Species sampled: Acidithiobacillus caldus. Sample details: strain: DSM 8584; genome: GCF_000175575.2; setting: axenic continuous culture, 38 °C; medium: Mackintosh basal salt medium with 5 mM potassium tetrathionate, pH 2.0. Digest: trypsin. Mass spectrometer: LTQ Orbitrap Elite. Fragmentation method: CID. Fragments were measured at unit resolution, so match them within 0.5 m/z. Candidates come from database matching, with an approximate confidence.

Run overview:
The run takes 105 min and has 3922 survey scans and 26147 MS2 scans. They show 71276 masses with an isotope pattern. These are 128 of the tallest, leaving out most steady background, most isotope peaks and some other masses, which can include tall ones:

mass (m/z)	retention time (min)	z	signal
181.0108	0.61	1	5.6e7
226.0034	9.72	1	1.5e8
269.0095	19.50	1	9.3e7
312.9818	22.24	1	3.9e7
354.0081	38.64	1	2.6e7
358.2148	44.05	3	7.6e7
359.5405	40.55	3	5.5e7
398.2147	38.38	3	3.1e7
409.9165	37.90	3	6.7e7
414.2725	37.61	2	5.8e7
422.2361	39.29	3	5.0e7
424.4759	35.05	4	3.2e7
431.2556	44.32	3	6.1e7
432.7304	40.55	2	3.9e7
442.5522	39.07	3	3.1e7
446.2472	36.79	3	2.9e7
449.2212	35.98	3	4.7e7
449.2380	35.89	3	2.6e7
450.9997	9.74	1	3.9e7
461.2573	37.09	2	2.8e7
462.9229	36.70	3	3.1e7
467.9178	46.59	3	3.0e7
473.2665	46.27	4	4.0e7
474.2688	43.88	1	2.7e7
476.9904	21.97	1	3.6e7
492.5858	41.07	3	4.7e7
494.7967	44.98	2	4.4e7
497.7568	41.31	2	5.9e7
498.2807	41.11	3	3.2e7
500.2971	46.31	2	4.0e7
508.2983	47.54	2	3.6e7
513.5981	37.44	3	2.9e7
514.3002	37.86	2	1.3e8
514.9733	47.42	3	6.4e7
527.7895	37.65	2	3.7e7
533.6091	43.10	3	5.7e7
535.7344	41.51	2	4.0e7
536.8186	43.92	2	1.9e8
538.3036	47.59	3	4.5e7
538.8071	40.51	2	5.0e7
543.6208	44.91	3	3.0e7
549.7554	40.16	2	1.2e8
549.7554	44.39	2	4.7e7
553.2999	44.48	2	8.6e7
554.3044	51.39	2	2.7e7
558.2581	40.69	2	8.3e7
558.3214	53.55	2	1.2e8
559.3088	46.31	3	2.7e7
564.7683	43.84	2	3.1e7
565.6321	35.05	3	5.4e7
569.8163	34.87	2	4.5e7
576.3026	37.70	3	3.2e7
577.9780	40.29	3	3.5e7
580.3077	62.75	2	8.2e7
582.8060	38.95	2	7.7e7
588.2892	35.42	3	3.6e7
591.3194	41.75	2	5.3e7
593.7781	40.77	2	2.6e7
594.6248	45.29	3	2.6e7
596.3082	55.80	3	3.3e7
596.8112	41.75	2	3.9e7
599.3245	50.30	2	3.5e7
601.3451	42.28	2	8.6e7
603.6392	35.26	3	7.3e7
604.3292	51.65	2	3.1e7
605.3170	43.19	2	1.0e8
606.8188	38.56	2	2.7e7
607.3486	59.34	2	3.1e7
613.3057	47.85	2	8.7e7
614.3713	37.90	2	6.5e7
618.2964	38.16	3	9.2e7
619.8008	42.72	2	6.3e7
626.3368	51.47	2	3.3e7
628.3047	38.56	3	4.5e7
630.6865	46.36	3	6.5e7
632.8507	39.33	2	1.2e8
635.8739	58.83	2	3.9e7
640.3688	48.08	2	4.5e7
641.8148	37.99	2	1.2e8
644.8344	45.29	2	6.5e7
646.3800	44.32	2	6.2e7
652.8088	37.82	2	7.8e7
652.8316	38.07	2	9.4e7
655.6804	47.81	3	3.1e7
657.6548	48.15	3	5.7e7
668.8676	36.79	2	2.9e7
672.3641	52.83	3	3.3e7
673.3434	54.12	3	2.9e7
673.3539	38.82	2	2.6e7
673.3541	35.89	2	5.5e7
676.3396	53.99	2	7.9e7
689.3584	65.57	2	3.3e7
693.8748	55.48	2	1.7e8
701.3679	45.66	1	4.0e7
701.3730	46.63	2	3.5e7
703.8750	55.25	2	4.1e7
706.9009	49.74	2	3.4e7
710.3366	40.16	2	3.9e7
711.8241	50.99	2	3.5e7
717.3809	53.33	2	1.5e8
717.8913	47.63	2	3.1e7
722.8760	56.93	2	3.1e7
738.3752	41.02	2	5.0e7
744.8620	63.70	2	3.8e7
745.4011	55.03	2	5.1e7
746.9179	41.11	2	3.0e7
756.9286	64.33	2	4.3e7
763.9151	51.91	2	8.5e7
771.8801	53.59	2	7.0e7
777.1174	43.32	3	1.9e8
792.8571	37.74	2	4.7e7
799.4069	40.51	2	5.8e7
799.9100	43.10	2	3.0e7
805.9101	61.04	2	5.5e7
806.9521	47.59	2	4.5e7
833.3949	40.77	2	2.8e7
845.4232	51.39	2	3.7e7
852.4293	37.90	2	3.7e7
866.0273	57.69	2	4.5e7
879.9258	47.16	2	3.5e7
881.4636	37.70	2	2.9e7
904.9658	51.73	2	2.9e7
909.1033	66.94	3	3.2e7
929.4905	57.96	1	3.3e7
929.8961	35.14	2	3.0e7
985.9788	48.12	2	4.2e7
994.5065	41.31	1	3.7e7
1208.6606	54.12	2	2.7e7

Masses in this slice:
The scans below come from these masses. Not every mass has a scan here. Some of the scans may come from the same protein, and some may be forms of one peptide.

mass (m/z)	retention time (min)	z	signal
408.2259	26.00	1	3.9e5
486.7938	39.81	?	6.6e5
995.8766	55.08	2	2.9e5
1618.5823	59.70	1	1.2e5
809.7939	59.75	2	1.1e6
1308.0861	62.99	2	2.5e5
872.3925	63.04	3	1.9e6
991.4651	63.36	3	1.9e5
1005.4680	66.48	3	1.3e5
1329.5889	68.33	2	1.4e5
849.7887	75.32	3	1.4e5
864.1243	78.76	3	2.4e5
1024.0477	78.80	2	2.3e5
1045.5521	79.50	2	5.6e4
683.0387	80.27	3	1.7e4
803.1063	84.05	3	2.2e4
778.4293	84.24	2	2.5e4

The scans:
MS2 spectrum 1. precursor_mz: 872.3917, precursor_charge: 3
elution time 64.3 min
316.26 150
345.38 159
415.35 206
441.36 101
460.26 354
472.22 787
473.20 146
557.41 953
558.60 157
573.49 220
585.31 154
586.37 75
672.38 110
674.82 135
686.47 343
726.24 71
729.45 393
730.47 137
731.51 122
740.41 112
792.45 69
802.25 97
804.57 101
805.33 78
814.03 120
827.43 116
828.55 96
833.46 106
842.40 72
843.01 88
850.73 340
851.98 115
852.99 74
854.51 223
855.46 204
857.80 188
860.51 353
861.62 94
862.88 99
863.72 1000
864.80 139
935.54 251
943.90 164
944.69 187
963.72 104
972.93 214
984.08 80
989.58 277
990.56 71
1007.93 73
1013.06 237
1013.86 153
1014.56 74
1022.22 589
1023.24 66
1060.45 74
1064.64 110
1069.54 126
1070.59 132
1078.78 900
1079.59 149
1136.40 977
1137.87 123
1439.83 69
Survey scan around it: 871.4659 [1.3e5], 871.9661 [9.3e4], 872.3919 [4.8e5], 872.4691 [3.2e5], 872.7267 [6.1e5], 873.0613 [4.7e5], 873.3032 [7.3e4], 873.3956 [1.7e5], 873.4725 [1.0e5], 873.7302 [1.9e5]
First choice: AGHGFNAATGEYGDMFEMGVIDPTK
How sure: confident, 99%
Protein: Chaperonin GroEL (groEL, A0A1E7YW66)
Fragment assignments:
345.38,y3
460.26,y4
573.49,y5
672.38,y6
674.82,b14^2
726.24,b8
729.45,y7
730.47,y7 13C
740.41,b15^2
802.25,y14^2
814.03,b16^2
827.43,b9
842.40,y8-18
860.51,y8
861.62,y8 13C
943.90,b18^2
989.58,y9
990.56,y9 13C
1013.06,b20-18^2
1022.22,b20^2
1064.64,y20-18^2
1069.54,b21-18^2
1078.78,b21^2
1136.40,b22^2 or y10
1439.83,y13

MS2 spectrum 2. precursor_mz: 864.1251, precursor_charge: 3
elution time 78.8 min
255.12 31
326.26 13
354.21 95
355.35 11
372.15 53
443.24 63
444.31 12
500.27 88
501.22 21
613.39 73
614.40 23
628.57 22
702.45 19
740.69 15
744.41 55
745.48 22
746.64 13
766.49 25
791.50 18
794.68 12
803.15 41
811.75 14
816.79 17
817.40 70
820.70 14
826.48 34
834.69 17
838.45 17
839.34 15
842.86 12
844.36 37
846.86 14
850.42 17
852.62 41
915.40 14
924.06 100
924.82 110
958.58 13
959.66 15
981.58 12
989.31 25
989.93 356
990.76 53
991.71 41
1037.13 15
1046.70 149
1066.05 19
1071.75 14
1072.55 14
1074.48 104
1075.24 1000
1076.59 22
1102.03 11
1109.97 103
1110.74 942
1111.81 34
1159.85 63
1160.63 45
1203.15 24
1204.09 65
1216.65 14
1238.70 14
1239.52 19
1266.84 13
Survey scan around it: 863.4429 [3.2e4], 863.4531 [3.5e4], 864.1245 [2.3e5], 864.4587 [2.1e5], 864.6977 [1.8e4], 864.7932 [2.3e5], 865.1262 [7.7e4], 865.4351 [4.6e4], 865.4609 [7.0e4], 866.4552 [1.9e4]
First choice: (+43.01)-AASVAGLMITTEAMITELPKKEDK
How sure: possible, 40%
Alternatives: another sequence or form - possible, 60%
Protein: Chaperonin GroEL (groEL, A0A1E7YW66), if the peptide is right
Fragment assignments:
255.12,b3-18
354.21,b4-18
355.35,b4-18 13C
372.15,b4
443.24,b5
444.31,b5 13C
500.27,b6
613.39,b7
614.40,b7 13C
766.49,y13^2
803.15,b16^2
817.40,y14^2
924.06,y16^2 or b18^2
989.93,y17^2
1074.48,y19^2
1109.97,y20^2
1159.85,y21^2
1203.15,y22^2

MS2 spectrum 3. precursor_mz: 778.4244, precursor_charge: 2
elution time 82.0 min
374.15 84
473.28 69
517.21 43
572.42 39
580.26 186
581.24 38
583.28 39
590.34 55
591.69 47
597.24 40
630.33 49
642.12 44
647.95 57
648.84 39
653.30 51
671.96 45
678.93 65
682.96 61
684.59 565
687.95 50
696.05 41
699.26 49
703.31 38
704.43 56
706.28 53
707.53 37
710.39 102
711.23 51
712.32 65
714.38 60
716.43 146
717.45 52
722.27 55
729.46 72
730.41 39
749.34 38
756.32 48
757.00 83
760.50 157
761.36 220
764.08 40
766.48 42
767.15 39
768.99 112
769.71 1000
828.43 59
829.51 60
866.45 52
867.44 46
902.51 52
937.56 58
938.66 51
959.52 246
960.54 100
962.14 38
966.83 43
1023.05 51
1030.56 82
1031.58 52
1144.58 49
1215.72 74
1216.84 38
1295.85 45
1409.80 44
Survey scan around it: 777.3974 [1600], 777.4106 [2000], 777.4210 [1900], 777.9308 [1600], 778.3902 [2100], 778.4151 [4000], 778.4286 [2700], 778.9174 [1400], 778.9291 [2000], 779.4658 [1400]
First choice: QIVANAGGEGSVVLNK
How sure: probable, 90%
Protein: Chaperonin GroEL (groEL, A0A1E7YW66)
Fragment assignments:
374.15,y3
473.28,y4
572.42,y5
580.26,b6-17
581.24,b6-17 13C
714.38,y15^2
716.43,y7
717.45,y7 13C
769.71,prec-18^2
828.43,y8-17
902.51,y9
959.52,y10
960.54,y10 13C
1030.56,y11
1031.58,y11 13C
1144.58,y12
1215.72,y13
1216.84,y13 13C

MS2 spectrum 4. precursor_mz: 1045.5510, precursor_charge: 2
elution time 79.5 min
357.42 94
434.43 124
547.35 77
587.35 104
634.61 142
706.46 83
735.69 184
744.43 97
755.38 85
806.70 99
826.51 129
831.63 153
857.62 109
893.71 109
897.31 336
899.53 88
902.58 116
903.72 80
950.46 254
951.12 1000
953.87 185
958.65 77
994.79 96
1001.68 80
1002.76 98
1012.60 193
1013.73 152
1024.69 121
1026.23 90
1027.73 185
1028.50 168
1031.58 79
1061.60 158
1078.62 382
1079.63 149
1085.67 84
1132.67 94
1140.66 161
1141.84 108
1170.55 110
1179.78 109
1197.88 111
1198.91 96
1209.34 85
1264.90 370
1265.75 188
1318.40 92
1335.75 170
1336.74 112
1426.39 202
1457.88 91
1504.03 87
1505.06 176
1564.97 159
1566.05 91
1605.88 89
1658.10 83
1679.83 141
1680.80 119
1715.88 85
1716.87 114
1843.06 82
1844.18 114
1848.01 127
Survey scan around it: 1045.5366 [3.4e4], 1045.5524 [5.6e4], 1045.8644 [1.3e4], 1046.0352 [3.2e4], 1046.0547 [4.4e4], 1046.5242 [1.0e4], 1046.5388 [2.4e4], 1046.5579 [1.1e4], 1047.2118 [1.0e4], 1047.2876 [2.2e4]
First choice: (+43.01)-AASVAGLMITTEAMITELPK
How sure: possible, 40%
Alternatives: another sequence or form - possible, 60%
Protein: Chaperonin GroEL (groEL, A0A1E7YW66), if the peptide is right
Fragment assignments:
357.42,y3
587.35,y5
744.43,b8
831.63,y7
857.62,b9
902.58,y8
903.72,y8 13C
958.65,b10
1031.58,y9
1132.67,y10
1170.55,b12-18
1715.88,b17-18

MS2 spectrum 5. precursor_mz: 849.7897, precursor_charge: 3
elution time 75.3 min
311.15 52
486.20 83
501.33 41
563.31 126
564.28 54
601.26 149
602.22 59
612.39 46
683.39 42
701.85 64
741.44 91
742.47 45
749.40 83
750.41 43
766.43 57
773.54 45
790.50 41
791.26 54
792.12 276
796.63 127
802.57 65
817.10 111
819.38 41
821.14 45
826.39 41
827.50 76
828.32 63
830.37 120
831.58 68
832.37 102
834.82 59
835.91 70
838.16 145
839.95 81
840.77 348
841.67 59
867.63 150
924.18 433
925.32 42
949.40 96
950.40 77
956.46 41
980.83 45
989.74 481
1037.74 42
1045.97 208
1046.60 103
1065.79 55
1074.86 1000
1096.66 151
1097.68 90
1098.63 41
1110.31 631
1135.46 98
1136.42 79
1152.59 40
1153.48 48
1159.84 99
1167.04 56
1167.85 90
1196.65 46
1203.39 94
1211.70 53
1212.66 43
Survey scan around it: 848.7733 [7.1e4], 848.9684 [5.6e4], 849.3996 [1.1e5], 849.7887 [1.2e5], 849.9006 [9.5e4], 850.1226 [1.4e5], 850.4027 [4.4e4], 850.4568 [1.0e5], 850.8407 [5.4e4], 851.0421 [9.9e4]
First choice: AASVAGLMITTEAMITELPKKEDK
How sure: probable, 90%
Protein: Chaperonin GroEL (groEL, A0A1E7YW66)
Fragment assignments:
311.15,b4-18
501.33,y4-18
683.39,b8-18
701.85,y12^2
766.43,y13^2
796.63,y22-18^3 or b9-18
817.10,y14^2
867.63,y15^2
924.18,y16^2
989.74,y17^2
1045.97,y18^2
1074.86,y19^2
1110.31,y20^2
1159.84,y21^2
1203.39,y22^2

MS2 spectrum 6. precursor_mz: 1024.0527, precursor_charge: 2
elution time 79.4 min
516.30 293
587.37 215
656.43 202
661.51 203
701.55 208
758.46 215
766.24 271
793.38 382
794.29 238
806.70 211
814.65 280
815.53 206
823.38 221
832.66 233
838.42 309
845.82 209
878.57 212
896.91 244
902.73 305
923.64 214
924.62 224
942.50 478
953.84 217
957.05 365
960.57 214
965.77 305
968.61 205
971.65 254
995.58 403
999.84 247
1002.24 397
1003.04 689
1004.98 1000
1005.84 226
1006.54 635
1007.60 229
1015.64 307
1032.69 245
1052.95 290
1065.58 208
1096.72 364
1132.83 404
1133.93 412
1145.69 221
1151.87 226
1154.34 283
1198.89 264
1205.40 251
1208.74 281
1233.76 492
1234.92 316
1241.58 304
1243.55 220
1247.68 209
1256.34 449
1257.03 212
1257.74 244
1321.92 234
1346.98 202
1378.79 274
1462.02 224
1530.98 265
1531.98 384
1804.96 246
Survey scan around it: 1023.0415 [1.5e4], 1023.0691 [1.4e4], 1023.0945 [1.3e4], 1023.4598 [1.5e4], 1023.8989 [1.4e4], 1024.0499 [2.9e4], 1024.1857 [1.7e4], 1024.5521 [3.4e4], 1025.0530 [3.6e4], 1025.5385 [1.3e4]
First choice: AASVAGLMITTEAMITELPK
How sure: probable, 90%
Protein: Chaperonin GroEL (groEL, A0A1E7YW66)
Fragment assignments:
587.37,y5
701.55,b8
814.65,b9
902.73,y8
1132.83,y10
1145.69,b12
1198.89,b13-18
1233.76,y11
1234.92,y11 13C
1346.98,y12

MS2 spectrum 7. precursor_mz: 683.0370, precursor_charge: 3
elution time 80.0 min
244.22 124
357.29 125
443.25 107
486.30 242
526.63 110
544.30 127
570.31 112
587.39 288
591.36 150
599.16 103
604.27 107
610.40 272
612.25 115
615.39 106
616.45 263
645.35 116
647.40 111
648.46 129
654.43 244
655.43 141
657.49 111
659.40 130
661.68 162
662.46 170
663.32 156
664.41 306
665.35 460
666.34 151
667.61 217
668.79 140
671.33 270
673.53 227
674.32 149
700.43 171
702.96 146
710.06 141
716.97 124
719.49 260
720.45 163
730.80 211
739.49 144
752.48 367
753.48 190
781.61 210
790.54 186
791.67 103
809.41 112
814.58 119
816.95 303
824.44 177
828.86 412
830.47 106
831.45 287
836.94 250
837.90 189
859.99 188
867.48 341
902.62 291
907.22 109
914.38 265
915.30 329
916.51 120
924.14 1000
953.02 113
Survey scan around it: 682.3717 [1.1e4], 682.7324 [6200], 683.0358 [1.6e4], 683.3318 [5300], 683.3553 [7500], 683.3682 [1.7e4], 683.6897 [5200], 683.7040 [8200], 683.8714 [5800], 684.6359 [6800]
Relative to scan 5, the neutral mass is about 500.26 Da lighter. Moved by the same mass, divided by the ion's charge: scan 5's y17^2 to 739.49 (y13^2 here), y19^2 to 824.44 (y15^2 here), y20^2 to 859.99 (y16^2 here), y22^2 to 953.02 (y18^2 here).
First choice: AASVAGLMITTEAMITELPK
How sure: confident, 99%
Protein: Chaperonin GroEL (groEL, A0A1E7YW66)
Fragment assignments:
244.22,y2
357.29,y3
486.30,y4
570.31,b7
587.39,y5
700.43,y6
739.49,y13^2
781.61,b16^2
824.44,y15^2
831.45,y7
859.99,y16^2
902.62,b18^2 or y8
953.02,y18^2

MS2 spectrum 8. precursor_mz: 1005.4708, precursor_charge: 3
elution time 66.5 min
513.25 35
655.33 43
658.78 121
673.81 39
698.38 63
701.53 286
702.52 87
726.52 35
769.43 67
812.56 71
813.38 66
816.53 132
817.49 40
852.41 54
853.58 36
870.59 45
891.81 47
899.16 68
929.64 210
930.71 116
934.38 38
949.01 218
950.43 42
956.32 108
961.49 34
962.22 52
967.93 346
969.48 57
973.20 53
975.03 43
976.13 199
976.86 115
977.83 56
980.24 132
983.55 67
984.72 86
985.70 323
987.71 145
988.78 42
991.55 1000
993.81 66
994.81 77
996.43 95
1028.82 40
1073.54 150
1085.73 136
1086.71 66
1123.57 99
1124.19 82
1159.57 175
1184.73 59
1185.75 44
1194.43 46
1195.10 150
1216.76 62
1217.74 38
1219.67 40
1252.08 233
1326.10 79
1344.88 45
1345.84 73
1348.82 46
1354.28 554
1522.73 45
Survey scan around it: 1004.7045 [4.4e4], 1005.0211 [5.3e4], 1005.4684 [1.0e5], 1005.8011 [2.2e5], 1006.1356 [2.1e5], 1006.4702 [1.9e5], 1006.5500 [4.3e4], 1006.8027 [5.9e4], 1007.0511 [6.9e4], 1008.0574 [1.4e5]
First choice: (+43.01)-AGHGFNAATGEYGDMFEMGVIDPTKVTR
How sure: likely, 75%
Alternatives: another sequence or form - unlikely, 25%
Protein: Chaperonin GroEL (groEL, A0A1E7YW66), if the peptide is right
Fragment assignments:
513.25,b5
698.38,b7
701.53,y6
702.52,y6 13C
769.43,b8
812.56,y14^2
816.53,y7
817.49,y7 13C
852.41,b9-18
853.58,b9-18 13C
929.64,y8
930.71,y8 13C
967.93,y27^3
980.24,y17^2
1028.82,y9
1085.73,y10
1086.71,y10 13C
1123.57,y20^2
1216.76,y11
1217.74,y11 13C
1219.67,b12
1252.08,y23^2
1345.84,y12
1522.73,b15

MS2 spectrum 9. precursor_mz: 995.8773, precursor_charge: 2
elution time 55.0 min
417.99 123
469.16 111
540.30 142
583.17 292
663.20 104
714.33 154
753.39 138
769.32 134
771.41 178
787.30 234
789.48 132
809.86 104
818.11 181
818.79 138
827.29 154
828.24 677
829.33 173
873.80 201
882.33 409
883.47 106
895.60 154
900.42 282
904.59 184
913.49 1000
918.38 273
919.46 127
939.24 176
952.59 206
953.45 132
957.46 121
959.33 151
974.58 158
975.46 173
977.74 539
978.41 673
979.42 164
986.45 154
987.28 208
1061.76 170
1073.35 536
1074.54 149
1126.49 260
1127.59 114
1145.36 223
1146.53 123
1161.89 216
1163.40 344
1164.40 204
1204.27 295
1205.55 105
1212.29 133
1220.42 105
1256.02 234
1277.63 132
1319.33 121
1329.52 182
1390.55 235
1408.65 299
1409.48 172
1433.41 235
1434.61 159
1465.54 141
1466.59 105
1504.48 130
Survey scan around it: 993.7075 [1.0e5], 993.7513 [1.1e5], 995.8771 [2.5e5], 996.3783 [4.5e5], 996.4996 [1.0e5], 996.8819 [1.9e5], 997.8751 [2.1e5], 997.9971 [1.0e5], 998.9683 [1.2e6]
First choice: EDKGGAGGDMGGMGGMGGMGDF
How sure: confident, 99%
Protein: Chaperonin GroEL (groEL, A0A1E7YW66)
Fragment assignments:
469.16,y4 or b5-18
540.30,b6-18
583.17,y6
714.33,y7
769.32,b9-18
787.30,b9
828.24,y9
829.33,y9 13C
873.80,y20^2
913.49,b21^2
918.38,b10
919.46,b10 13C
959.33,y10
975.46,b11
1073.35,y12
1074.54,y12 13C
1145.36,b13-18
1146.53,b13-18 13C
1163.40,b13
1164.40,b13 13C
1204.27,y13
1220.42,b14
1319.33,y14
1390.55,b16-18
1433.41,y16
1434.61,y16 13C
1465.54,b17
1466.59,b17 13C
1504.48,y17

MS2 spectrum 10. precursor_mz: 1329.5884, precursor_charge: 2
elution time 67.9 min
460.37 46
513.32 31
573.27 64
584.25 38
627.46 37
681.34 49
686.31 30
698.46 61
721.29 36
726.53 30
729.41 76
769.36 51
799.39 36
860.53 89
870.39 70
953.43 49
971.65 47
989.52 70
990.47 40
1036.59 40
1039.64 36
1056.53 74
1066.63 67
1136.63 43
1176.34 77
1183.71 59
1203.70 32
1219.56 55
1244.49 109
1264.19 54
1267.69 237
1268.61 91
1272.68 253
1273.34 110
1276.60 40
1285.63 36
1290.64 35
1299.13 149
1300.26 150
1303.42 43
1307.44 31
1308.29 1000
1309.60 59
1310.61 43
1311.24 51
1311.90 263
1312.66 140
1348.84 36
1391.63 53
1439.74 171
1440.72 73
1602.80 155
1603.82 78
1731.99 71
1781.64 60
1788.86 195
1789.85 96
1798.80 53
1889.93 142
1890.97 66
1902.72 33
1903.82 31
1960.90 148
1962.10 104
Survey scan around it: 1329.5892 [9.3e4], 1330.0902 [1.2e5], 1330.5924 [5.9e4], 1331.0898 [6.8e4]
Against scan 1, the neutral mass is about 43.01 Da heavier. Shared peaks include scan 1's y4, y5, y7, y8, y9 and y13. Moved by the same mass: scan 1's b8 to 769.36, b9 to 870.39.
First choice: (+43.01)-AGHGFNAATGEYGDMFEMGVIDPTK
How sure: likely, 80%
Alternatives: another sequence or form - unlikely, 20%
Protein: Chaperonin GroEL (groEL, A0A1E7YW66), if the peptide is right
Fragment assignments:
460.37,y4
513.32,b5
573.27,y5
627.46,b6
681.34,b7-17
698.46,b7
729.41,y7
769.36,b8
860.53,y8
870.39,b9
971.65,y9-18
989.52,y9
990.47,y9 13C
1039.64,b11-17
1056.53,b11
1136.63,y10
1219.56,b12
1244.49,y23^2
1267.69,y11
1268.61,y11 13C
1272.68,y24^2
1276.60,b13
1391.63,b14
1439.74,y13
1440.72,y13 13C
1602.80,y14
1603.82,y14 13C
1788.86,y16
1789.85,y16 13C
1798.80,b17
1889.93,y17
1890.97,y17 13C
1960.90,y18
1962.10,y18 13C

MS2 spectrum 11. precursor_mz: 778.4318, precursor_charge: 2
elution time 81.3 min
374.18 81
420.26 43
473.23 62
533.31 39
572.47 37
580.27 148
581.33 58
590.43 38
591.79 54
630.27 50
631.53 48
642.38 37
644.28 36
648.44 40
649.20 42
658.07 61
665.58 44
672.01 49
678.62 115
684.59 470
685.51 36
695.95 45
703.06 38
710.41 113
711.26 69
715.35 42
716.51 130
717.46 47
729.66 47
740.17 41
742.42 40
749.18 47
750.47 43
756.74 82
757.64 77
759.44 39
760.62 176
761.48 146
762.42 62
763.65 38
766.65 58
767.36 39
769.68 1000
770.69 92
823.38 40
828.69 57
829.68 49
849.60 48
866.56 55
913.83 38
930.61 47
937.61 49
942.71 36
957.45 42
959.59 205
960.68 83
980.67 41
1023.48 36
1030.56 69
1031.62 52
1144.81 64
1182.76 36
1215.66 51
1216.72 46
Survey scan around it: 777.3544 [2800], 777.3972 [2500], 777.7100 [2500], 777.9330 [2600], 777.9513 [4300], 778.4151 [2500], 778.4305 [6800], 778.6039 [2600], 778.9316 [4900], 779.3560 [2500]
The same precursor as scan 3. Shared peaks include that scan's y3, y4, y5, y7, y10, y11 and y13.
First choice: QIVANAGGEGSVVLNK
How sure: confident, 99%
Protein: Chaperonin GroEL (groEL, A0A1E7YW66)
Fragment assignments:
374.18,y3
473.23,y4
572.47,y5
580.27,b6-17
581.33,b6-17 13C
642.38,y6-17
716.51,y7
717.46,y7 13C
769.68,prec-18^2
823.38,b9-17
959.59,y10
960.68,y10 13C
1030.56,y11
1031.62,y11 13C
1182.76,b13
1215.66,y13
1216.72,y13 13C

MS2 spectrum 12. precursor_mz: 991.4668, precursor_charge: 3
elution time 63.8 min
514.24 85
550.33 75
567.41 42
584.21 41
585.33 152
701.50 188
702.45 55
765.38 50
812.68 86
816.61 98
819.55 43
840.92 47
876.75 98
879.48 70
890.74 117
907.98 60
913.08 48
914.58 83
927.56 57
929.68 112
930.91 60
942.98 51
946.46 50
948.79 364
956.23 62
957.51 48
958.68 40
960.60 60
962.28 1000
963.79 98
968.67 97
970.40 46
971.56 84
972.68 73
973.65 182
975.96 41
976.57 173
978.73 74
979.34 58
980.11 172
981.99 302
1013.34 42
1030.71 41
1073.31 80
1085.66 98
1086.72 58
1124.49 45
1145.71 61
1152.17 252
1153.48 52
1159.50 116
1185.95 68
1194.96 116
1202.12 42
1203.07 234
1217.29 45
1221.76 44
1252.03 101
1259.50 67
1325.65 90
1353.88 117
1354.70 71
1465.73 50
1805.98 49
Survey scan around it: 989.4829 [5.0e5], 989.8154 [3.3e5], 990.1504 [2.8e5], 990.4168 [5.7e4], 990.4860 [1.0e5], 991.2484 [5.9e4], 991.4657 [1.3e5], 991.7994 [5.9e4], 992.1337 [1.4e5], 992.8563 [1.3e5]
First choice: AGHGFNAATGEYGDMFEMGVIDPTKVTR picked at isotope +1
How sure: likely, 75%
Alternatives: AGHGFN(+0.98)AATGEYGDMFEMGVIDPTKVTR - unlikely, 15%
A deamidated peptide is hard to tell from a heavier isotope of the unmodified one.
Protein: Chaperonin GroEL (groEL, A0A1E7YW66)
Fragment assignments (top candidate):
567.41,b6-17
584.21,b6
701.50,y6
702.45,y6 13C
812.68,y14^2
816.61,y7
929.68,y8
948.79,y26^3
980.11,y17^2
1073.31,y19^2
1085.66,y10
1086.72,y10 13C
1159.50,y21^2 or b12-17
1194.96,y22^2
1252.03,y23^2
1353.88,y25^2

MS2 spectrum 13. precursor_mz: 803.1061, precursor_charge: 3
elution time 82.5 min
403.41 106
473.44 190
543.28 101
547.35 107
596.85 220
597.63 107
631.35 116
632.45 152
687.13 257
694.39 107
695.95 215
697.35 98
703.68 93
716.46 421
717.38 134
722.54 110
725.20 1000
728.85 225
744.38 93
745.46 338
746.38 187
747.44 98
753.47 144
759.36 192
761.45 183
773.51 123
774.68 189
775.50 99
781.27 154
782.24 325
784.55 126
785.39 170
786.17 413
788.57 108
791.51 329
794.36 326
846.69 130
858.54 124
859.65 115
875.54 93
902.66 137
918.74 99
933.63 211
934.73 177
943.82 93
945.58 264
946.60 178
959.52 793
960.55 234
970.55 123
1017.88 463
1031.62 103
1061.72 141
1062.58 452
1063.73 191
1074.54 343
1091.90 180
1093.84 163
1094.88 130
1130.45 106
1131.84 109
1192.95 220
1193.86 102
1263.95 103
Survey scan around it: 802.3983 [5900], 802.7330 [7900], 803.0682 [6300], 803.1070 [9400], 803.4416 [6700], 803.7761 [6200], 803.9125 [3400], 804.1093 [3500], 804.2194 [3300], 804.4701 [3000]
First choice: (+43.01)-AIEEPLRQIVANAGGEGSVVLNK
How sure: possible, 45%
Alternatives: another sequence or form - possible, 55%
Protein: Chaperonin GroEL (groEL, A0A1E7YW66), if the peptide is right
Fragment assignments:
473.44,y4
547.35,b9^2
596.85,b10^2
632.45,b11^2
716.46,y7
717.38,y7 13C
725.20,b13^2
753.47,b14^2
782.24,b15^2
846.69,b16^2
902.66,y9
918.74,b18^2
959.52,y10
960.55,y10 13C
1017.88,b20^2
1074.54,b21^2

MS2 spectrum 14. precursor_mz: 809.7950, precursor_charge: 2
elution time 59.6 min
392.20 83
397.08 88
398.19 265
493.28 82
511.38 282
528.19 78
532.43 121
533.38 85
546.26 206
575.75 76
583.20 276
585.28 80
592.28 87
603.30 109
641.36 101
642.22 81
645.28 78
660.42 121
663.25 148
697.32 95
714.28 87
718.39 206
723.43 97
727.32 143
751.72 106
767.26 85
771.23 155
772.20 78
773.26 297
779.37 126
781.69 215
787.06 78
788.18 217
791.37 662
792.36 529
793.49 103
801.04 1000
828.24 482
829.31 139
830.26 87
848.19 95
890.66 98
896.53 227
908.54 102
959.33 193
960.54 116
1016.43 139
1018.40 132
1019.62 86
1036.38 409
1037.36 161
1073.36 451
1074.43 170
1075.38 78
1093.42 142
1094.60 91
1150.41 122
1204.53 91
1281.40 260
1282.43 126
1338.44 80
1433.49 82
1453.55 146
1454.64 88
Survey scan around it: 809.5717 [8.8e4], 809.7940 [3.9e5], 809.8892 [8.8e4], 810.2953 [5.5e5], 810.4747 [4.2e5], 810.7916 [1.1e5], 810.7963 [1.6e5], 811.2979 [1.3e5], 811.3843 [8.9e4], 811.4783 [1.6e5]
Compared with scan 9, this peptide measures about 372.16 Da lighter. The peaks in common include scan 9's y6, y7, y9, y10, y12, y13 and y16. Shifted by that mass: scan 9's b10 to 546.26 (b7 here), b11 to 603.30 (b8 here), b13 to 791.37 (b10 here), b14 to 848.19 (b11 here), b17 to 1093.42 (b14 here).
First choice: GGAGGDMGGMGGMGGMGDF
How sure: confident, 99%
Protein: Chaperonin GroEL (groEL, A0A1E7YW66)
Fragment assignments:
397.08,b6-18
528.19,b7-18
546.26,b7
583.20,y6
585.28,b8-18
603.30,b8
714.28,y7
771.23,y8
772.20,y8 13C
773.26,b10-18
791.37,b10
801.04,prec-18^2
828.24,y9
829.31,y9 13C
848.19,b11
959.33,y10
1016.43,y11
1018.40,b13-18
1036.38,b13
1037.36,b13 13C
1073.36,y12
1074.43,y12 13C
1093.42,b14
1094.60,b14 13C
1150.41,b15
1204.53,y13
1281.40,b16
1282.43,b16 13C
1338.44,b17
1433.49,y16
1453.55,b18
1454.64,b18 13C

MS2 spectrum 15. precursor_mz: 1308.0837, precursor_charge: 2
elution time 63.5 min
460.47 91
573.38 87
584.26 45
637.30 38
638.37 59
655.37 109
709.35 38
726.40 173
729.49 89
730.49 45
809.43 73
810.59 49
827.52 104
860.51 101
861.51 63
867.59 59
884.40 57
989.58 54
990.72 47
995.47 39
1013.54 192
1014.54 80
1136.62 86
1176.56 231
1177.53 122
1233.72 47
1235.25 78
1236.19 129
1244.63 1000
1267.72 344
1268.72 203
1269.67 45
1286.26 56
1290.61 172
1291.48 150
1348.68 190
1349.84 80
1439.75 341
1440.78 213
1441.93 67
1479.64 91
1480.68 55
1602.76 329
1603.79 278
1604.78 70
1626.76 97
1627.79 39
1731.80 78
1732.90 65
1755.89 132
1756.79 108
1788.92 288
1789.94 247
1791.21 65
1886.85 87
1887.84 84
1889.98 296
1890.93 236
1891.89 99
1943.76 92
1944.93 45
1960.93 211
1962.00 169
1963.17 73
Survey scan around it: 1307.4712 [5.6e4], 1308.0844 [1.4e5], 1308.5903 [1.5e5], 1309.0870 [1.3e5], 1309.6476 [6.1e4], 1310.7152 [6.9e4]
Same neutral mass as scan 1, at another charge. Recurring here: scan 1's b8, b9, y4, y5, y7, y8, y9 and y13.
First choice: AGHGFNAATGEYGDMFEMGVIDPTK
How sure: confident, 99%
Protein: Chaperonin GroEL (groEL, A0A1E7YW66)
Fragment assignments:
460.47,y4
573.38,y5
584.26,b6
637.30,b7-18
638.37,b7-17
655.37,b7
709.35,b8-17
726.40,b8
729.49,y7
730.49,y7 13C
809.43,b9-18
827.52,b9
860.51,y8
861.51,y8 13C
867.59,b10-17
884.40,b10
989.58,y9
995.47,b11-18
1013.54,b11
1014.54,b11 13C
1136.62,y10
1176.56,b12
1177.53,b12 13C
1233.72,b13
1267.72,y11
1268.72,y11 13C
1348.68,b14
1349.84,b14 13C
1439.75,y13
1440.78,y13 13C
1479.64,b15
1480.68,b15 13C
1602.76,y14
1603.79,y14 13C
1626.76,b16
1627.79,b16 13C
1731.80,y15
1732.90,y15 13C
1755.89,b17
1756.79,b17 13C
1788.92,y16
1789.94,y16 13C
1886.85,b18
1887.84,b18 13C
1889.98,y17
1890.93,y17 13C
1943.76,b19
1944.93,b19 13C
1960.93,y18
1962.00,y18 13C

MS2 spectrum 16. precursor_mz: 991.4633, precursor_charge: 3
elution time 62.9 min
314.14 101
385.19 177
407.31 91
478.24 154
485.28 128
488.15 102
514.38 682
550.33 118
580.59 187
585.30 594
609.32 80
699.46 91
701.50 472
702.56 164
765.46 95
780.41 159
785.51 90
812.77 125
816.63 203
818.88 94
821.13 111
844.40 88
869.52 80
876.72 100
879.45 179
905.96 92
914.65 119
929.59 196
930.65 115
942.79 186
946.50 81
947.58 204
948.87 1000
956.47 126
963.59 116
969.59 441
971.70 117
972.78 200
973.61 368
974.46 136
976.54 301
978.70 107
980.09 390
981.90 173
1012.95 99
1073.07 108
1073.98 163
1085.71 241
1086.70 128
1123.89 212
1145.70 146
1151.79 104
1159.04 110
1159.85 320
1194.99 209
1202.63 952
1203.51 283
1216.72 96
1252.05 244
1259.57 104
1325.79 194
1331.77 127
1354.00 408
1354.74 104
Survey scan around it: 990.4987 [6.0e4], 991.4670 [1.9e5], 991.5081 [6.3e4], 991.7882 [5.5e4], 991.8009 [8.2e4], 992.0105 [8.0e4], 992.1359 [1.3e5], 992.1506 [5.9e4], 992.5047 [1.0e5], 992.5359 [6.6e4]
First choice: AGHGFN(+0.98)AATGEYGDMFEMGVIDPTKVTR
How sure: probable, 90%
Protein: Chaperonin GroEL (groEL, A0A1E7YW66)
Fragment assignments:
585.30,b6
701.50,y6
702.56,y6 13C
812.77,y14^2
816.63,y7
869.52,y15^2
929.59,y8
930.65,y8 13C
948.87,y26^3
980.09,y17^2
1073.07,y19^2
1085.71,y10
1086.70,y10 13C
1123.89,y20^2
1159.04,y21^2
1216.72,y11
1252.05,y23^2
1325.79,y24^2
1354.00,y25^2

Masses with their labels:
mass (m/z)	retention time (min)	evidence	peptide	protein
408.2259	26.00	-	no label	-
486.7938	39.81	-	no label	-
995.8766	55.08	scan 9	EDKGGAGGDMGGMGGMGGMGDF	groEL
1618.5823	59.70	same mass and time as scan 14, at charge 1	GGAGGDMGGMGGMGGMGDF	groEL
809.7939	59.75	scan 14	GGAGGDMGGMGGMGGMGDF	groEL
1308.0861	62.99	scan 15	AGHGFNAATGEYGDMFEMGVIDPTK	groEL
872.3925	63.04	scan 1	AGHGFNAATGEYGDMFEMGVIDPTK	groEL
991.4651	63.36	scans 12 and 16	AGHGFN(+0.98)AATGEYGDMFEMGVIDPTKVTR	groEL
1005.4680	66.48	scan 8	(+43.01)-AGHGFNAATGEYGDMFEMGVIDPTKVTR (uncertain)	groEL, if the peptide is right
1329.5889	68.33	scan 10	(+43.01)-AGHGFNAATGEYGDMFEMGVIDPTK (uncertain)	groEL, if the peptide is right
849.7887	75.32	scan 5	AASVAGLMITTEAMITELPKKEDK	groEL
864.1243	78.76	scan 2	(+43.01)-AASVAGLMITTEAMITELPKKEDK (only a guess)	groEL, if the peptide is right
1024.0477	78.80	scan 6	AASVAGLMITTEAMITELPK	groEL
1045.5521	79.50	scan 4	(+43.01)-AASVAGLMITTEAMITELPK (only a guess)	groEL, if the peptide is right
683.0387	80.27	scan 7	AASVAGLMITTEAMITELPK	groEL
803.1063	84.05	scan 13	(+43.01)-AIEEPLRQIVANAGGEGSVVLNK (only a guess)	groEL, if the peptide is right
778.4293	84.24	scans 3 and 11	QIVANAGGEGSVVLNK	groEL

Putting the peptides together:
- Scans 1, 3, 5, 6, 7, 9, 11, 12, 14, 15 and 16: 7 peptides of Chaperonin GroEL (groEL, A0A1E7YW66). These scans cover residues 453-468, 474-501 and 507-549 of its 549 residues. Scans 2, 4, 8, 10 and 13 may belong here too.